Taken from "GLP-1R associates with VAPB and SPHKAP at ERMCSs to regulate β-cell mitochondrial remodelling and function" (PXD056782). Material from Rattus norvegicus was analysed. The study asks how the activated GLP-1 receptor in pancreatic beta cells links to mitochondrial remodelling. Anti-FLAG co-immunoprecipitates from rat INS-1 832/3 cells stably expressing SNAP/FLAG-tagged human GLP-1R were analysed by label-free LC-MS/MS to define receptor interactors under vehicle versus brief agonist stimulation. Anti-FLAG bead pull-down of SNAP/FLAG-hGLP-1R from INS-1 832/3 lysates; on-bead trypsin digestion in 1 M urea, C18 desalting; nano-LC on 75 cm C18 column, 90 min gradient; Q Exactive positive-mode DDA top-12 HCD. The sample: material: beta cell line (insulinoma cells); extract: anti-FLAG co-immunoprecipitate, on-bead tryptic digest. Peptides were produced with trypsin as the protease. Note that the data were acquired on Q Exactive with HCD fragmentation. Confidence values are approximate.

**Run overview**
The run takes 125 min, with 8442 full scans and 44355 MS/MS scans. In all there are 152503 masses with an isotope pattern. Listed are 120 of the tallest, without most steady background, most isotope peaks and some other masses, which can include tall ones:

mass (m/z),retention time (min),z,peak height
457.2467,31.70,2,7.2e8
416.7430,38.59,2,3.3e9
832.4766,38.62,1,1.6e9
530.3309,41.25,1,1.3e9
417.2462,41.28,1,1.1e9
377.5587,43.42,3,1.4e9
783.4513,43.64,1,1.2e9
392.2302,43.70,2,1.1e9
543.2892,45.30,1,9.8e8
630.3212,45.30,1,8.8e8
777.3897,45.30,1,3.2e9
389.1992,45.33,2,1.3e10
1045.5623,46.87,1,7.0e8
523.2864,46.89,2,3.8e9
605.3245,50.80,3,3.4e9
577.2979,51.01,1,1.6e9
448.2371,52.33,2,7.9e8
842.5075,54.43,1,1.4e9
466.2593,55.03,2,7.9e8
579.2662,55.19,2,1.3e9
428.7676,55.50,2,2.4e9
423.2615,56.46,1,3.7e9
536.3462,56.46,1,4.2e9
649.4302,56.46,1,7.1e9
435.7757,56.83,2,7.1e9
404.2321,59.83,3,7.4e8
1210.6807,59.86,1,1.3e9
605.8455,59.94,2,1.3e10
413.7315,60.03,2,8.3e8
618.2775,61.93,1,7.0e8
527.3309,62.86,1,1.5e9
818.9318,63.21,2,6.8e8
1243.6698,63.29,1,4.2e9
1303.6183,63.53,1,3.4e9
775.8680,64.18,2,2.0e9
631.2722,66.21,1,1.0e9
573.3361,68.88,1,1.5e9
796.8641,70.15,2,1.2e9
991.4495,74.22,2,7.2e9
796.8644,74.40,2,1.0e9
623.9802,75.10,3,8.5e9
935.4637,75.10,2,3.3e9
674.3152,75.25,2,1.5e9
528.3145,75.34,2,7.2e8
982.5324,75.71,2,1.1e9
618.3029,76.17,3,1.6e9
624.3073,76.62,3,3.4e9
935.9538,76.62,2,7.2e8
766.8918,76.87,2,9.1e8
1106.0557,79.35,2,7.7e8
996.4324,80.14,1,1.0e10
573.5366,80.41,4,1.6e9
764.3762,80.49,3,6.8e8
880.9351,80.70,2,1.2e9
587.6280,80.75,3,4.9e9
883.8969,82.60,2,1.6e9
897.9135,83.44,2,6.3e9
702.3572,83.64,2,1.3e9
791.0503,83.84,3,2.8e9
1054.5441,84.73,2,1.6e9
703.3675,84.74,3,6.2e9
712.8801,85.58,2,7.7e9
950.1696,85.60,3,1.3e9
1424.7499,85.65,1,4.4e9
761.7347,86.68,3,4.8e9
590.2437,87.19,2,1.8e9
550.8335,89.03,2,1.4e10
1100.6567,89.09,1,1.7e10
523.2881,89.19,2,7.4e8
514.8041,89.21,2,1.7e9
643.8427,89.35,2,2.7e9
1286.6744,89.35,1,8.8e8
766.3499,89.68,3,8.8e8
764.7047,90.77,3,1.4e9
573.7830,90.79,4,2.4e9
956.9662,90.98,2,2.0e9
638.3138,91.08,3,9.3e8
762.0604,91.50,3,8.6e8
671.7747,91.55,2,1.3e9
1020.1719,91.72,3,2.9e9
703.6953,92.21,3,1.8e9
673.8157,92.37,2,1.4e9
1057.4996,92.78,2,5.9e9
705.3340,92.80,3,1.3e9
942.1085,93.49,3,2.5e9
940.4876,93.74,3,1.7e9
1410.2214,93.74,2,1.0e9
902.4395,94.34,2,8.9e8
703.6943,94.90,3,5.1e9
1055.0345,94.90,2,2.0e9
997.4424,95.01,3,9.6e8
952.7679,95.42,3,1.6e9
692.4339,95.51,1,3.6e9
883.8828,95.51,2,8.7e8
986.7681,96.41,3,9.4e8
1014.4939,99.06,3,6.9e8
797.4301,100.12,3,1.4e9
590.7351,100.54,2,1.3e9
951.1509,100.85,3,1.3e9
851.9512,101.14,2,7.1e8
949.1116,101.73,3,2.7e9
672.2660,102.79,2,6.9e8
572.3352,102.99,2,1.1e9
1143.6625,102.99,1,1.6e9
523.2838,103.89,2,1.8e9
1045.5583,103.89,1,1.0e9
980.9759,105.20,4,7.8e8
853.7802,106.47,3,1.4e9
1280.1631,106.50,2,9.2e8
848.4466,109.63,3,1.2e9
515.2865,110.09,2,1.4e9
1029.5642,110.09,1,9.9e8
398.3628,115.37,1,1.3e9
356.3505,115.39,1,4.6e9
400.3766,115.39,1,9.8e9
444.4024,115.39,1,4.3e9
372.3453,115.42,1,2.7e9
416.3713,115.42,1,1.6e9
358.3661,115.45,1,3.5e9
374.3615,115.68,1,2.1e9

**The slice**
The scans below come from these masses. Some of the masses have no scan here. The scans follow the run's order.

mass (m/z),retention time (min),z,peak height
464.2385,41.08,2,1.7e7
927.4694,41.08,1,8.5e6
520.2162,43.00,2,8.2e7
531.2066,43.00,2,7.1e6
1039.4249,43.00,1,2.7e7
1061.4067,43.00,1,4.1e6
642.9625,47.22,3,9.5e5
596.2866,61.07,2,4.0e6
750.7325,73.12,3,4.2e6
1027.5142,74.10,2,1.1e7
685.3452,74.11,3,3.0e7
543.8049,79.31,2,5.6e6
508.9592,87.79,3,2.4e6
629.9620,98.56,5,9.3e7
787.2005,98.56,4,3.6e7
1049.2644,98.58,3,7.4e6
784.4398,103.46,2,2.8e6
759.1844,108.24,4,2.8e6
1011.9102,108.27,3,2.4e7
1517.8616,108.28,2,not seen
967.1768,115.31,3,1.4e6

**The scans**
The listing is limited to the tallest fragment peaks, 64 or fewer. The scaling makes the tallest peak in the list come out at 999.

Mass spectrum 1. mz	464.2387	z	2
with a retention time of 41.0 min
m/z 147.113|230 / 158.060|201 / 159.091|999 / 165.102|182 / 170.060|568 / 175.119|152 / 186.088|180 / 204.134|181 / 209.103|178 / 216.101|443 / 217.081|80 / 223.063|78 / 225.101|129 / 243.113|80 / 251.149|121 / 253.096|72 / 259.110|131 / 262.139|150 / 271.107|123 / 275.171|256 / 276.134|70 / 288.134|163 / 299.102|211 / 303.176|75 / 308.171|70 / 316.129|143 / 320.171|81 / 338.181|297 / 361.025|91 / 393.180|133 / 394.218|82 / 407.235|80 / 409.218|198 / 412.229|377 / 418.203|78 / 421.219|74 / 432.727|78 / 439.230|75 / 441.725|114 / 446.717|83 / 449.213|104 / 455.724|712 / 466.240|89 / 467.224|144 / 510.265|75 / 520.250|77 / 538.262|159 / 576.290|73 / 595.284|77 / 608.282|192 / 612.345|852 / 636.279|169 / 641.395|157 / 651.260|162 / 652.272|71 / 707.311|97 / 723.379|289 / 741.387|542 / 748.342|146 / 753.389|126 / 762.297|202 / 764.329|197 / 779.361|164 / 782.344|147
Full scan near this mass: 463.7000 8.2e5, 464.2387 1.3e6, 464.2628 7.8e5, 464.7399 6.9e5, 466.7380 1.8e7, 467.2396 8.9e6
Peak labels: y1 at 147.113; immonium W at 159.091; y2 at 204.134; y3 at 275.171; a2 at 288.134; b2 at 316.129; int SLH-18 at 320.171; int SLH at 338.181; y4-18 at 394.218; int SLHA at 409.218; y4 at 412.229; parent-17(2+) at 455.724; int ESLH at 467.224; y6 at 612.345; y7-18 at 723.379; y7 at 741.387
Top candidate: WESLHAGK (confidence 0.99)

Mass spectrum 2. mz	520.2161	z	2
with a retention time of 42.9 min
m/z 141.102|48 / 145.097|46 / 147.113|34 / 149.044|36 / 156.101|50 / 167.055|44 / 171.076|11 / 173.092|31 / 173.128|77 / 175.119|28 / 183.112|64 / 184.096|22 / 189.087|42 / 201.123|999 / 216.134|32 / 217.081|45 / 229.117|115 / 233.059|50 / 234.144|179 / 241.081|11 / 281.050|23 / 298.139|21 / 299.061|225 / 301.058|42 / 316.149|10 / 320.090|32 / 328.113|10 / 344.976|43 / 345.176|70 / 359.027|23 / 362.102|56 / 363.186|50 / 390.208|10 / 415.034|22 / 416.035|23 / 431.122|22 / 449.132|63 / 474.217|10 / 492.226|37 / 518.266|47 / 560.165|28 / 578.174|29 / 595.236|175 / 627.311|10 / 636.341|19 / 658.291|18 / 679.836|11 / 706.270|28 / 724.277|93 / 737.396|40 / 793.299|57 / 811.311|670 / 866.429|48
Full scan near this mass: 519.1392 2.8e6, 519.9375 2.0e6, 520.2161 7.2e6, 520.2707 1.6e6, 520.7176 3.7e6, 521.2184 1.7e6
Peak labels: y1 at 147.113; int SE-28 at 189.087; a2 at 201.123; y2-18 at 216.134; int SE at 217.081; b2 at 229.117; int EC at 233.059; y2 at 234.144; b3-18 at 298.139; b3 at 316.149; int SEC at 320.090; y3-18 at 345.176; int ECE at 362.102; y3 at 363.186; int SECE at 449.132; y4-18 at 474.217; y4 at 492.226; y5 at 595.236; y6-18 at 706.270; y6 at 724.277; y7-18 at 793.299; y7 at 811.311
Top candidate: DLSECEESK (confidence 0.99)

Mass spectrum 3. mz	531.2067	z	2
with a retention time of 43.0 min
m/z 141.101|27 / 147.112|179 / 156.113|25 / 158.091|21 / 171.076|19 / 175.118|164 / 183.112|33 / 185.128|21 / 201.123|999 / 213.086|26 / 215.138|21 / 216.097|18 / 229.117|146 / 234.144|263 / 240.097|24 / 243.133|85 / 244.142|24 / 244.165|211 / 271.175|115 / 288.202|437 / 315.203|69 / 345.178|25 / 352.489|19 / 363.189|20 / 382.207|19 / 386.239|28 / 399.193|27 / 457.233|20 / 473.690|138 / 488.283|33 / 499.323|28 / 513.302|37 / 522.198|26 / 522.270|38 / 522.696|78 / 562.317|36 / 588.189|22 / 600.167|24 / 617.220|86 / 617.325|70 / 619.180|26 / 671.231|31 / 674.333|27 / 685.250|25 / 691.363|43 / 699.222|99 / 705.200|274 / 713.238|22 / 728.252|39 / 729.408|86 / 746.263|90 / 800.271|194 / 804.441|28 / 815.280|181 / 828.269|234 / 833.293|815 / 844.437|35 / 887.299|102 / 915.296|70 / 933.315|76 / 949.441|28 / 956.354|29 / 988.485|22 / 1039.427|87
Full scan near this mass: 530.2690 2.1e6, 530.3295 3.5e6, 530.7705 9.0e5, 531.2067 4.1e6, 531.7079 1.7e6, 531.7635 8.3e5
Against scan 2, this peptide measures about 21.98 Da heavier. Recurring here: that scan's b2, y1, y2 and y3. Moved by the same mass: that scan's y5 to 617.220, y6 to 746.263, y7 to 833.293.
Peak labels: y1 at 147.112; a2 at 201.123; b2 at 229.117; y2 at 234.144; y3-18 at 345.178; y3 at 363.189; y8(2+) at 473.690; parent-18(2+) at 522.198; parent-17(2+) at 522.696; y5 at 617.220; a6 at 671.231; b6 at 699.222; y6-18 at 728.252; y6 at 746.263; a7 at 800.271; y7-18 at 815.280; b7 at 828.269; y7 at 833.293; a8 at 887.299; b8 at 915.296
Top candidate: DLSECEESK + a sodium ion in place of a proton (+21.982 Da) (site open) (confidence 0.90)

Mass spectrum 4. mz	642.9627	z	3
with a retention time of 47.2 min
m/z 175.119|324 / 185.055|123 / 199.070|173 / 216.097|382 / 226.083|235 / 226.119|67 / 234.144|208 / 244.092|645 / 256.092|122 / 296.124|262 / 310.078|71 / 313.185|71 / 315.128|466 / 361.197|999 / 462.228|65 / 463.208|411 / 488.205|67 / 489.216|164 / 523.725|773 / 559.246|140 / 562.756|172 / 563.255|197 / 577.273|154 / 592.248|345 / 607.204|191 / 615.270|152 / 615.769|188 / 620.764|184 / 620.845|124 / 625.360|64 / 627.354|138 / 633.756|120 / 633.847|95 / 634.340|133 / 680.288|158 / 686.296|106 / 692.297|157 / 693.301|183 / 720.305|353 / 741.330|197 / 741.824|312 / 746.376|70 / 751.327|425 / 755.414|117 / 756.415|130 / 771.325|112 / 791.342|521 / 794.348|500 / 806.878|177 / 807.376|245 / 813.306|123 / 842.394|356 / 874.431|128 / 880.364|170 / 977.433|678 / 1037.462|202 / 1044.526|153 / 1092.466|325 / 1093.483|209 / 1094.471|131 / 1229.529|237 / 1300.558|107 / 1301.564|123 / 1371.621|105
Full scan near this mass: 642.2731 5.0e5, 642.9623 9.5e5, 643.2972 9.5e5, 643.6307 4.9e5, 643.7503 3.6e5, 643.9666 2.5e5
Peak labels: y1 at 175.119; a2 at 216.097; b2-18 at 226.083; b2 at 244.092; int AIQ at 313.185; b3 at 315.128; y4 at 463.208; y5 at 592.248; y11(2+) at 615.270; y11(2+)+i at 615.769; y13(2+) at 686.296; y6 at 720.305; y14-18(2+) at 741.330; y14-17(2+) at 741.824; y7 at 791.342; y15(2+) at 806.878; y15(2+)+i at 807.376; y16(2+) at 842.394; y9 at 977.433; b10 at 1037.462; y10 at 1092.466; y11 at 1229.529; y12 at 1300.558; y12+i at 1301.564; y13 at 1371.621
Top candidate: NEAIQAAHDSVAQEGQCR (confidence 0.99)

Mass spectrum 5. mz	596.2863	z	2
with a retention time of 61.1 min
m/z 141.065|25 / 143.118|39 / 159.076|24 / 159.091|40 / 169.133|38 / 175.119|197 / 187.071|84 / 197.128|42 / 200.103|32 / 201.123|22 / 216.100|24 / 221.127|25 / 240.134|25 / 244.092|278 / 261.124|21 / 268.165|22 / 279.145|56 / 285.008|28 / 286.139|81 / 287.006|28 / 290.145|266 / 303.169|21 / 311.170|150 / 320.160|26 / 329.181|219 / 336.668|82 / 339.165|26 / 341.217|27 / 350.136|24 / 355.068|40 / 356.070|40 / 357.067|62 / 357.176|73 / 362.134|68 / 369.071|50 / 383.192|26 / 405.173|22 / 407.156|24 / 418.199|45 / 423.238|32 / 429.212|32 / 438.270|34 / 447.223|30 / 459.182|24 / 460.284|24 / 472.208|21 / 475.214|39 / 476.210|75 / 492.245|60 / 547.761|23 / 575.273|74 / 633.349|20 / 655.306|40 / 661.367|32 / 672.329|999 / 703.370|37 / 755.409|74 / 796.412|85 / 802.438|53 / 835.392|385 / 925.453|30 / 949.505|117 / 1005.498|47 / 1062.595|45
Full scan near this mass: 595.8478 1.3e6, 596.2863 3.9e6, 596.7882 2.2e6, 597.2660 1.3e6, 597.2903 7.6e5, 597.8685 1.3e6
Peak labels: a2 at 159.076; int PV-28 at 169.133; y1 at 175.119; b2 at 187.071; int PV at 197.128; a3 at 216.100; b3 at 244.092; int YP at 261.124; int PVA at 268.165; int DGL at 286.139; y2 at 290.145; a4 at 329.181; y6(2+) at 336.668; b4-18 at 339.165; b4 at 357.176; int PVAD at 383.192; y3 at 405.173; y7(2+) at 418.199; y4-17 at 459.182; y4 at 476.210; y5 at 575.273; y6-17 at 655.306; y6 at 672.329; y7 at 835.392; y9 at 1005.498
Top candidate: ADGLYPVADDR (confidence 0.99)

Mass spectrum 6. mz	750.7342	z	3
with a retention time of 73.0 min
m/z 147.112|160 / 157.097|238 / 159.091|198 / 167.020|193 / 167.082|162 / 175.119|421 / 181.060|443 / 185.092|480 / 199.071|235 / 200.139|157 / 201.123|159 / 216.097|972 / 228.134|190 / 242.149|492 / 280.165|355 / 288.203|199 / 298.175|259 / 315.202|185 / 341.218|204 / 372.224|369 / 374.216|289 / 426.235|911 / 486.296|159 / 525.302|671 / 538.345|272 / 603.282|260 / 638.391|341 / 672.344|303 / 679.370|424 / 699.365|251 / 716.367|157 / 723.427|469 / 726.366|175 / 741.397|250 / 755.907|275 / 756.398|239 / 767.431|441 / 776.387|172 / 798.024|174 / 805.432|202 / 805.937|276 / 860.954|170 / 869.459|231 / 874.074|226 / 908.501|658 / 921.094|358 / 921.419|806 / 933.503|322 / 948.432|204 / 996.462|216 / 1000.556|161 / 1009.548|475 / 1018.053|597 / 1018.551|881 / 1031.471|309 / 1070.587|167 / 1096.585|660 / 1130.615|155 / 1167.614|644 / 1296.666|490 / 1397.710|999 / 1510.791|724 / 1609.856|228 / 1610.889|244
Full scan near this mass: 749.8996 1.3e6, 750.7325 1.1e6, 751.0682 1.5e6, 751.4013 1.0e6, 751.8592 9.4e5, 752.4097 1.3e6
Peak labels: int PS-28 at 157.097; int PS-18 at 167.082; y1 at 175.119; int PS at 185.092; b2-17 at 199.071; int QV-28 at 200.139; int SL at 201.123; b2 at 216.097; int QV at 228.134; int LQ at 242.149; int PSL-18 at 280.165; y2 at 288.203; int PSL at 298.175; int LQV at 341.218; int QPSL at 426.235; int PSLQV at 525.302; y4 at 538.345; y13(2+) at 699.365; y6 at 723.427; y14(2+) at 755.907; y15(2+) at 805.432; y15(2+)+i at 805.937; y16-17(2+) at 860.954; y16(2+) at 869.459; y8 at 908.501; y9 at 1009.548; y19(2+) at 1018.053; y19(2+)+i at 1018.551; y10 at 1096.585; y11 at 1167.614; y12 at 1296.666; y13 at 1397.710; y14 at 1510.791; y15 at 1609.856
Top candidate: SQPSLQVITEASTGQGQHLIR (confidence 0.99)

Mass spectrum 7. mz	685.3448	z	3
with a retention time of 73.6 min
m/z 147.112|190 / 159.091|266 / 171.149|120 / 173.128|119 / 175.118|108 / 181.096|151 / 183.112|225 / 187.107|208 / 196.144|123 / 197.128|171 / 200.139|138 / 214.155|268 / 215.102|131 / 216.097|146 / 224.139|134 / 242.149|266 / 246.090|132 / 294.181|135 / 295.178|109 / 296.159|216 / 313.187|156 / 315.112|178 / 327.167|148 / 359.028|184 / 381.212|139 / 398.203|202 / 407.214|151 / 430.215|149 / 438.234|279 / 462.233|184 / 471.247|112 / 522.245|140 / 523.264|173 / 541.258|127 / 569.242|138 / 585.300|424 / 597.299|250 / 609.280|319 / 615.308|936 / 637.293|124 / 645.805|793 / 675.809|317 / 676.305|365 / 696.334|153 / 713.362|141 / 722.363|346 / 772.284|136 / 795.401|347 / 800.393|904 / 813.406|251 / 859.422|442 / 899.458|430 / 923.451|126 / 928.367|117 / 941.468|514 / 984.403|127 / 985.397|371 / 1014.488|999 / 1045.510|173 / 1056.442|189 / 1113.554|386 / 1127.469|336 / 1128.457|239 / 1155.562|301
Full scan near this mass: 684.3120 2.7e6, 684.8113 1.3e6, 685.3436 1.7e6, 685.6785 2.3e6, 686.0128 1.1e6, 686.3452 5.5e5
Peak labels: y1 at 147.112; int VS at 187.107; int VD at 215.102; int SQ at 216.097; y2 at 294.181; int PTQ at 327.167; y3 at 381.212; b9-18(2+) at 398.203; y4 at 438.234; b10-18(2+) at 462.233; int PTQVD at 541.258; y5 at 585.300; b7-18 at 597.299; b7 at 615.308; y6-17 at 696.334; y6 at 713.362; b9-18 at 795.401; y7 at 800.393; b9 at 813.406; y8 at 899.458; b10-18 at 923.451; b10 at 941.468; y9 at 1014.488; y10 at 1113.554; b12 at 1155.562
Top candidate: KLGGDGSPTQVDVSQFGSFK (confidence 0.99)

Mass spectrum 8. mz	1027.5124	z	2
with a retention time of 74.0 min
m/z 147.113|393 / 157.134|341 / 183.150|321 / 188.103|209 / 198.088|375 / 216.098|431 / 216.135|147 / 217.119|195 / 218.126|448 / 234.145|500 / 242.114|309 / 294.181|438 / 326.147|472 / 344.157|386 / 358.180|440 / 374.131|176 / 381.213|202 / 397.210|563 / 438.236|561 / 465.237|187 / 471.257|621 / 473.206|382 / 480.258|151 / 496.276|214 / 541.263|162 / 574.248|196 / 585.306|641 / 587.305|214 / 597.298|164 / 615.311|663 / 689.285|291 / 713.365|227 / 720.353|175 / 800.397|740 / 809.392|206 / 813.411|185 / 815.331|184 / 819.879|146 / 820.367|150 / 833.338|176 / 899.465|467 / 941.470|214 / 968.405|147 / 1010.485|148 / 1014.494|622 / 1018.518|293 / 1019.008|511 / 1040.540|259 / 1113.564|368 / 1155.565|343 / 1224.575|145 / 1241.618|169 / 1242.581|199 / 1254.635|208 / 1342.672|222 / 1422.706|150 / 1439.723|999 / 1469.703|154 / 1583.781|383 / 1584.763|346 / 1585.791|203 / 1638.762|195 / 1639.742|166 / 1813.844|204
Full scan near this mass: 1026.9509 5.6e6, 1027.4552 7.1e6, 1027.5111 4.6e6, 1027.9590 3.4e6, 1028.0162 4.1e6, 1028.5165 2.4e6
Same neutral mass as scan 7, in a different charge state and at about the same time. Recurring here: scan 7's y3, y4, y5, y6, y7, y8, y9 and y10.
Peak labels: y1 at 147.113; int SQ-28 at 188.103; int SQ-18 at 198.088; int SQ at 216.098; int GSP at 242.114; y2 at 294.181; y3 at 381.213; y4 at 438.236; b5 at 471.257; int PTQVD at 541.263; y5 at 585.306; b7-18 at 597.298; b7 at 615.311; y6 at 713.365; y7 at 800.397; b9 at 813.411; y8 at 899.465; b10 at 941.470; y9 at 1014.494; parent-18(2+) at 1018.518; parent-17(2+) at 1019.008; b11 at 1040.540; y10 at 1113.564; b12 at 1155.565; y11 at 1241.618; b13 at 1254.635; y12 at 1342.672; y13-17 at 1422.706; y13 at 1439.723; y15 at 1583.781
Top candidate: KLGGDGSPTQVDVSQFGSFK (confidence 0.99)

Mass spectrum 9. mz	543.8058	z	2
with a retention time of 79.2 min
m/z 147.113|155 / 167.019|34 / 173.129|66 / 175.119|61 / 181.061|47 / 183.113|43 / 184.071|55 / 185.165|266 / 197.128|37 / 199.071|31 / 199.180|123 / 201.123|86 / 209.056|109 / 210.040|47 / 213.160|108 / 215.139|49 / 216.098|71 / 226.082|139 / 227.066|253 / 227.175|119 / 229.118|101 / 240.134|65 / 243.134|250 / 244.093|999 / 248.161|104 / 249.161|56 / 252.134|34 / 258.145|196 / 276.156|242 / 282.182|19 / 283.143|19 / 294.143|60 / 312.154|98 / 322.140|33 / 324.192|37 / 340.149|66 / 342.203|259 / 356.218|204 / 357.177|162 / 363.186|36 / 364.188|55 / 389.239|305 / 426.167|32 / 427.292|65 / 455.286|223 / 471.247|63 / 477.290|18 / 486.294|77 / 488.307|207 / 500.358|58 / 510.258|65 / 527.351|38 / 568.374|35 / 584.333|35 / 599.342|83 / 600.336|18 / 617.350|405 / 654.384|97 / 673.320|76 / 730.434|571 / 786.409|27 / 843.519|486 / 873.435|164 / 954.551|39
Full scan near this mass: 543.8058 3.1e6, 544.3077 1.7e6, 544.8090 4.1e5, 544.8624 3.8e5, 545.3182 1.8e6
Peak labels: y1 at 147.113; int LI-28 at 199.180; int EV-28 at 201.123; int IE-28 at 215.139; a2 at 216.098; b2-18 at 226.082; b2-17 at 227.066; int LI at 227.175; int EV at 229.118; int IE at 243.134; b2 at 244.093; y2-18 at 258.145; y2 at 276.156; int IEV-18 at 324.192; b3-17 at 340.149; int IEV at 342.203; int LIE at 356.218; b3 at 357.177; y3 at 389.239; int LIEV at 455.286; int EVIE at 471.247; y8-18(2+) at 477.290; y8(2+) at 486.294; y4 at 488.307; y5-18 at 599.342; y5 at 617.350; y6 at 730.434; y7 at 843.519; y8-17 at 954.551
Top candidate: DQLIEVIEK (confidence 0.99)
Likely also present: LVSLYFDTK (2+), giving b2 at 213.160; y2 at 248.161; y3 at 363.186; y4 at 510.258; y5 at 673.320; y6 at 786.409; y7 at 873.435

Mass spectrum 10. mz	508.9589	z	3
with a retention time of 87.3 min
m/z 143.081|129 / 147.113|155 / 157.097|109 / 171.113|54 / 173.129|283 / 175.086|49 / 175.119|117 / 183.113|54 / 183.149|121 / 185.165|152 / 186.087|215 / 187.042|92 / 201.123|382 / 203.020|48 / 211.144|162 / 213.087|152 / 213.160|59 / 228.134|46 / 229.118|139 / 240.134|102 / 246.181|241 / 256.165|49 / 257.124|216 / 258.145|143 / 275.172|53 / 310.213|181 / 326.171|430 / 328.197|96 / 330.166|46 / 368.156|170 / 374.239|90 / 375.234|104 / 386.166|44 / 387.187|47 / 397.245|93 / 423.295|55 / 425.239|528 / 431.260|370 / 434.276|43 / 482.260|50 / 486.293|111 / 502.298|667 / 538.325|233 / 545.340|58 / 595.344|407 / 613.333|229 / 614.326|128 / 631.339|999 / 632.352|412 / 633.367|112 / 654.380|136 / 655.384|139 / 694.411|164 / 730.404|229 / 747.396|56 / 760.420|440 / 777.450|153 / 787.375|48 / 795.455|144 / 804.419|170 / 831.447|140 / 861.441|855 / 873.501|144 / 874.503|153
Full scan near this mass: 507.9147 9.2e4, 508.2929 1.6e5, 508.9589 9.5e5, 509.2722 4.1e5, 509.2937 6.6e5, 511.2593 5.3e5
Peak labels: y1 at 147.113; int GV at 157.097; int IG at 171.113; int VT-28 at 173.129; int VT-18 at 183.113; int PI-28 at 183.149; int IV-28 at 185.165; int GQ at 186.087; int VT at 201.123; int PI at 211.144; b2 at 213.087; int IV at 213.160; int QV at 228.134; int VE at 229.118; int GVT-18 at 240.134; y2 at 246.181; int AGQ at 257.124; int GVT at 258.145; int PIV at 310.213; b3 at 326.171; int TVE at 330.166; y3 at 374.239; int EAGQ at 386.166; a4 at 397.245; int PIVI at 423.295; b4 at 425.239; y4 at 431.260; y5 at 502.298; b5 at 538.325; b6 at 595.344; y6-18 at 613.333; y6 at 631.339; b7 at 694.411; y7 at 730.404; b8-18 at 777.450; b8 at 795.455
Top candidate: DPIVIGVTVEAGQVK (confidence 0.99)

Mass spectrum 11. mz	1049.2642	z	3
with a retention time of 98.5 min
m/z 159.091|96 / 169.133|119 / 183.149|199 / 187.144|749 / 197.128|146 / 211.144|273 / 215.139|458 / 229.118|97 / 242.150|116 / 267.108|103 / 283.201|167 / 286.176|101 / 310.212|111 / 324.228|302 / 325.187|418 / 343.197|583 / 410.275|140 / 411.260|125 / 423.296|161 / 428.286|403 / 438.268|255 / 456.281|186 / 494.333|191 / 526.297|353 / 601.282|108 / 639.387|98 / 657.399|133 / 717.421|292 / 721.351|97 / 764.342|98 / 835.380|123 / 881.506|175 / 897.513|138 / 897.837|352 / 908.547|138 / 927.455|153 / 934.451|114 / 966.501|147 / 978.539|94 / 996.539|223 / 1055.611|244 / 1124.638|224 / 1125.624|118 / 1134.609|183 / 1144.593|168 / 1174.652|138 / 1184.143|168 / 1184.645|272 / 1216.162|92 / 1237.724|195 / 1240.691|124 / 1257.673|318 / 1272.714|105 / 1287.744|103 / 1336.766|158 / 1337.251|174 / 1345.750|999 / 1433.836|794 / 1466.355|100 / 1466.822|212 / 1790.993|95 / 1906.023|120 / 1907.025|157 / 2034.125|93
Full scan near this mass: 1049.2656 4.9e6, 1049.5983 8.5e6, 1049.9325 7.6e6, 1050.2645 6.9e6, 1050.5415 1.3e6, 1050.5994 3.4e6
Peak labels: int LP-28 at 183.149; a2 at 187.144; b2-18 at 197.128; int LP at 211.144; b2 at 215.139; int LAG at 242.150; int HE at 267.108; b3 at 286.176; int IPV at 310.212; int LPL at 324.228; b4-18 at 325.187; b4 at 343.197; int PLLV at 423.296; a5 at 428.286; b5-18 at 438.268; b5 at 456.281; int PLLVA at 494.333; y4 at 526.297; y5 at 639.387; int PLLVAY at 657.399; y12(2+) at 717.421; y7 at 881.506; y8-18 at 978.539; y8 at 996.539; y9 at 1124.638; y19-18(2+) at 1125.624; y19(2+) at 1134.609; y20(2+) at 1184.143; y20(2+)+i at 1184.645; y10 at 1237.724; y21(2+) at 1240.691; y11 at 1336.766; y23-17(2+) at 1337.251; y23(2+) at 1345.750; y12 at 1433.836; y15 at 1790.993; y16 at 1906.023; y16+i at 1907.025; y17 at 2034.125
Top candidate: TLAGLPLLVAYKDDEIPVLKDELIHELK (confidence 0.99)

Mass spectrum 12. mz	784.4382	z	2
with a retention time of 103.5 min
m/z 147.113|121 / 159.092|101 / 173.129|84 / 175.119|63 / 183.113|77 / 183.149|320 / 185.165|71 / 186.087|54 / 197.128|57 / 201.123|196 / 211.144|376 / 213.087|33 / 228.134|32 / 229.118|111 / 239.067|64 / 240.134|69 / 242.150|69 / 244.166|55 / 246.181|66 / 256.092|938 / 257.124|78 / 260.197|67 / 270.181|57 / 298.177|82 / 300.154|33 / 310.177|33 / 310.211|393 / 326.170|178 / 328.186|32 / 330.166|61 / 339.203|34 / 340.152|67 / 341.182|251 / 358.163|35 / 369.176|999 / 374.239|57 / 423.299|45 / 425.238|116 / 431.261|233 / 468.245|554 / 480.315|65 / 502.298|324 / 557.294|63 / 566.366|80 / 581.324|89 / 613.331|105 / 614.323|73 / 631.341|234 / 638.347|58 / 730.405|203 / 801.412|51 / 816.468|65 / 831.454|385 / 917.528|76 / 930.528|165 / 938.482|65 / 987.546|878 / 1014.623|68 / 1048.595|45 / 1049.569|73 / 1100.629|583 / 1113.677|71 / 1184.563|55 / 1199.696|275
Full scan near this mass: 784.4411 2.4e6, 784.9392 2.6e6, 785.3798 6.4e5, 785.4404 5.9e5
Relative to scan 10, this peptide measures about 43.01 Da heavier. The peaks in common include that scan's y1, y2, y3, y4, y5, y6 and y7. Moved by the same mass: that scan's b2 to 256.092, b3 to 369.176, b4 to 468.245, b5 to 581.324, b6 to 638.347.
Peak labels: y1 at 147.113; int VT-28 at 173.129; int VT-18 at 183.113; int PI-28 at 183.149; int GQ at 186.087; int VT at 201.123; int PI at 211.144; int QV at 228.134; int VE at 229.118; y2 at 246.181; b2 at 256.092; int AGQ at 257.124; int VIG at 270.181; int VEA at 300.154; int PIV at 310.211; int TVE at 330.166; a3 at 341.182; b3 at 369.176; y3 at 374.239; int PIVI at 423.299; y4 at 431.261; b4 at 468.245; int PIVIG at 480.315; y5 at 502.298; b5 at 581.324; y6-18 at 613.331; y6 at 631.341; b6 at 638.347; y7 at 730.405; y8 at 831.454; y9 at 930.528; y10 at 987.546; y11 at 1100.629; y12 at 1199.696
Top candidate: (+43.01)-DPIVIGVTVEAGQVK (confidence 0.85)

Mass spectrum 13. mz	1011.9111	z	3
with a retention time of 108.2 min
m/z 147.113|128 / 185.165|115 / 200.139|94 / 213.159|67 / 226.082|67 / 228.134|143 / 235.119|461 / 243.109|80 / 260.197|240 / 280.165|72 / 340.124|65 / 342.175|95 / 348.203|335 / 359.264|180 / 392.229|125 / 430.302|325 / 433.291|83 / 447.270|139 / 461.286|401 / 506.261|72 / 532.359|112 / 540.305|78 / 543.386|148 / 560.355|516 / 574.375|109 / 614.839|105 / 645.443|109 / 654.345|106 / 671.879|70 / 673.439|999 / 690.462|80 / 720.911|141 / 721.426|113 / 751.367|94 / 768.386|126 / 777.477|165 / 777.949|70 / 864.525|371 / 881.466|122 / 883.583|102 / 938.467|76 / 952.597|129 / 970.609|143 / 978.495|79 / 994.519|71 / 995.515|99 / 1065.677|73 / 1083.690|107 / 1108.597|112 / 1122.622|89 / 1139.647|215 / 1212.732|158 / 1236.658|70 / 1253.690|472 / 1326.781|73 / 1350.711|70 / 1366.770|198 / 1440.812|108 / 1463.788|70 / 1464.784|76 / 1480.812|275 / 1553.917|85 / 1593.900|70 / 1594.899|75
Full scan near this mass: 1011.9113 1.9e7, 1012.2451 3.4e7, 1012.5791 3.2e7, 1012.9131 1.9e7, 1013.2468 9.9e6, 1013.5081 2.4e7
Peak labels: y1 at 147.113; a2 at 185.165; int NL-28 at 200.139; b2 at 213.159; int NL at 228.134; int PH at 235.119; int NQ at 243.109; y2 at 260.197; int NNL at 342.175; int LPH at 348.203; y3 at 359.264; y4 at 430.302; b8-18(2+) at 433.291; b4 at 447.270; int LPHL at 461.286; a5 at 532.359; int PLSIE at 540.305; y5 at 543.386; b5 at 560.355; a6 at 645.443; int PLSIEN at 654.345; b6 at 673.439; y6 at 690.462; b13(2+) at 720.911; y7 at 777.477; y8 at 864.525; b8 at 883.583; b9-18 at 952.597; b9 at 970.609; b10-18 at 1065.677; b10 at 1083.690; y10-17 at 1122.622; y10 at 1139.647; b11 at 1212.732; y11-17 at 1236.658; y11 at 1253.690; b12 at 1326.781; y12 at 1366.770; b13 at 1440.812; y13-17 at 1463.788; y13-17+i at 1464.784; y13 at 1480.812; b14 at 1553.917; y14 at 1593.900; y14+i at 1594.899
Top candidate: VLPHLIPLSIENNLNLNQFSSFIAVIK (confidence 0.99)

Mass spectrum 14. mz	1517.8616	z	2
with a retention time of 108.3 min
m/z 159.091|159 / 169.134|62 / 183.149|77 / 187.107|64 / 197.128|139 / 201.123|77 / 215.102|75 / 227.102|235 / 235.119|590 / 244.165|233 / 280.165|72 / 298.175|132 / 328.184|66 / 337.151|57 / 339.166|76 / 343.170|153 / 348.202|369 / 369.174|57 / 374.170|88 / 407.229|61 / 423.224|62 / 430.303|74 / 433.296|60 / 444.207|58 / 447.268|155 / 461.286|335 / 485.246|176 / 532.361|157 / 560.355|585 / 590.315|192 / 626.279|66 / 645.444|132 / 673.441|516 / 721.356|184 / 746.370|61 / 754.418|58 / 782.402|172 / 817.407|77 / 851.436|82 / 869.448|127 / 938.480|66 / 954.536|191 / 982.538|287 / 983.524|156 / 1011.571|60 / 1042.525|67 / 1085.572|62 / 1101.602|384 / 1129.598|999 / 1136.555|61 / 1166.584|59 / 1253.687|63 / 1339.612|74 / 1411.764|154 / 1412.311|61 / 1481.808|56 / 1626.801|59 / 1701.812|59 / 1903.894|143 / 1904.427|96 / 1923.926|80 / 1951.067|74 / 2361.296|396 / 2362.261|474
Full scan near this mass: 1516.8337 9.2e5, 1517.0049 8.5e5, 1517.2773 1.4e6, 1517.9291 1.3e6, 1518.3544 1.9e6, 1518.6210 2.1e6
Peak labels: y4 at 430.303; b4 at 447.268; a5 at 532.361; b5 at 560.355; a6 at 645.444; b6 at 673.441; y9 at 1011.571; y11 at 1253.687; y21 at 2361.296
Top candidate: VLPHLIPLSIENNLNLNQFSSFIAVIK as its M+1 isotope (confidence 0.30) or VLPHLIPLSIENNLN(+0.98)LNQFSSFIAVIK (confidence 0.20)

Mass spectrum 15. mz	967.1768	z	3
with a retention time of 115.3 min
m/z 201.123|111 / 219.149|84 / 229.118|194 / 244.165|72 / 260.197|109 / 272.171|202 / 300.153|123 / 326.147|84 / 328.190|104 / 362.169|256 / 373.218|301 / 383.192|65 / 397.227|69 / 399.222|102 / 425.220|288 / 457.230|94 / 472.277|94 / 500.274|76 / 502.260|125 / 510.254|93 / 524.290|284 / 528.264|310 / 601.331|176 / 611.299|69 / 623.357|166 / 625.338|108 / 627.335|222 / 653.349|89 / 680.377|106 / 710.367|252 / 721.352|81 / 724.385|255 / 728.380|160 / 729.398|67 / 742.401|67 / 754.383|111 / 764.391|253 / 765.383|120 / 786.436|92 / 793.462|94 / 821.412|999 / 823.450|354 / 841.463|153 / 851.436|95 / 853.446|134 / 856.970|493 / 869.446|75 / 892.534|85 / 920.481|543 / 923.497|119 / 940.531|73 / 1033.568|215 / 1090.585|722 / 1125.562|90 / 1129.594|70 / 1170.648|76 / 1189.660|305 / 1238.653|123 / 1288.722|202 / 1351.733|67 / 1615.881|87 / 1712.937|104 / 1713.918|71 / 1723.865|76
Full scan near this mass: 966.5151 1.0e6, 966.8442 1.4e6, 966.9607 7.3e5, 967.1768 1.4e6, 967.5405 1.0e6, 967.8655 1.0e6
Peak labels: a2 at 219.149; y2 at 260.197; y6-17(2+) at 328.190; b3 at 362.169; y4 at 472.277; y8 at 786.436; y9 at 923.497; y11 at 1125.562; y12 at 1238.653; y13 at 1351.733; y16 at 1723.865
Top candidate: VFDMLTVAALIDEQILCVHGGLSPDIK as its M+2 isotope (confidence 0.90)

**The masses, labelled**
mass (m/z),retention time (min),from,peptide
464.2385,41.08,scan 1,WESLHAGK
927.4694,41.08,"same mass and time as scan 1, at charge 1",WESLHAGK
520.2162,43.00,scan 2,DLSECEESK
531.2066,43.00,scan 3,DLSECEESK + a sodium ion in place of a proton (+21.982 Da) (site open)
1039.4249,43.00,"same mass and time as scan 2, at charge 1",DLSECEESK
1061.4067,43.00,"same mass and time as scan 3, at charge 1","DLSECEESK, carrying a sodium ion in place of a proton (+21.982 Da) at an undetermined site"
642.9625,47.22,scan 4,NEAIQAAHDSVAQEGQCR
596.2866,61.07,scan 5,ADGLYPVADDR
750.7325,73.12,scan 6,SQPSLQVITEASTGQGQHLIR
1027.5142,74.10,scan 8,KLGGDGSPTQVDVSQFGSFK
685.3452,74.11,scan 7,KLGGDGSPTQVDVSQFGSFK
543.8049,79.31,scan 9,DQLIEVIEK
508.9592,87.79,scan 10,DPIVIGVTVEAGQVK
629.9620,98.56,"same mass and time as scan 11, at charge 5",TLAGLPLLVAYKDDEIPVLKDELIHELK
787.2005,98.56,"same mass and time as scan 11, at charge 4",TLAGLPLLVAYKDDEIPVLKDELIHELK
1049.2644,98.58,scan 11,TLAGLPLLVAYKDDEIPVLKDELIHELK
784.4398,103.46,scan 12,(+43.01)-DPIVIGVTVEAGQVK
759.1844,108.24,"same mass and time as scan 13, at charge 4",VLPHLIPLSIENNLNLNQFSSFIAVIK
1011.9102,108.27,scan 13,VLPHLIPLSIENNLNLNQFSSFIAVIK
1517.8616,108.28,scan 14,VLPHLIPLSIENNLNLNQFSSFIAVIK as its M+1 isotope (only a guess)
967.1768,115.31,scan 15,VFDMLTVAALIDEQILCVHGGLSPDIK as its M+2 isotope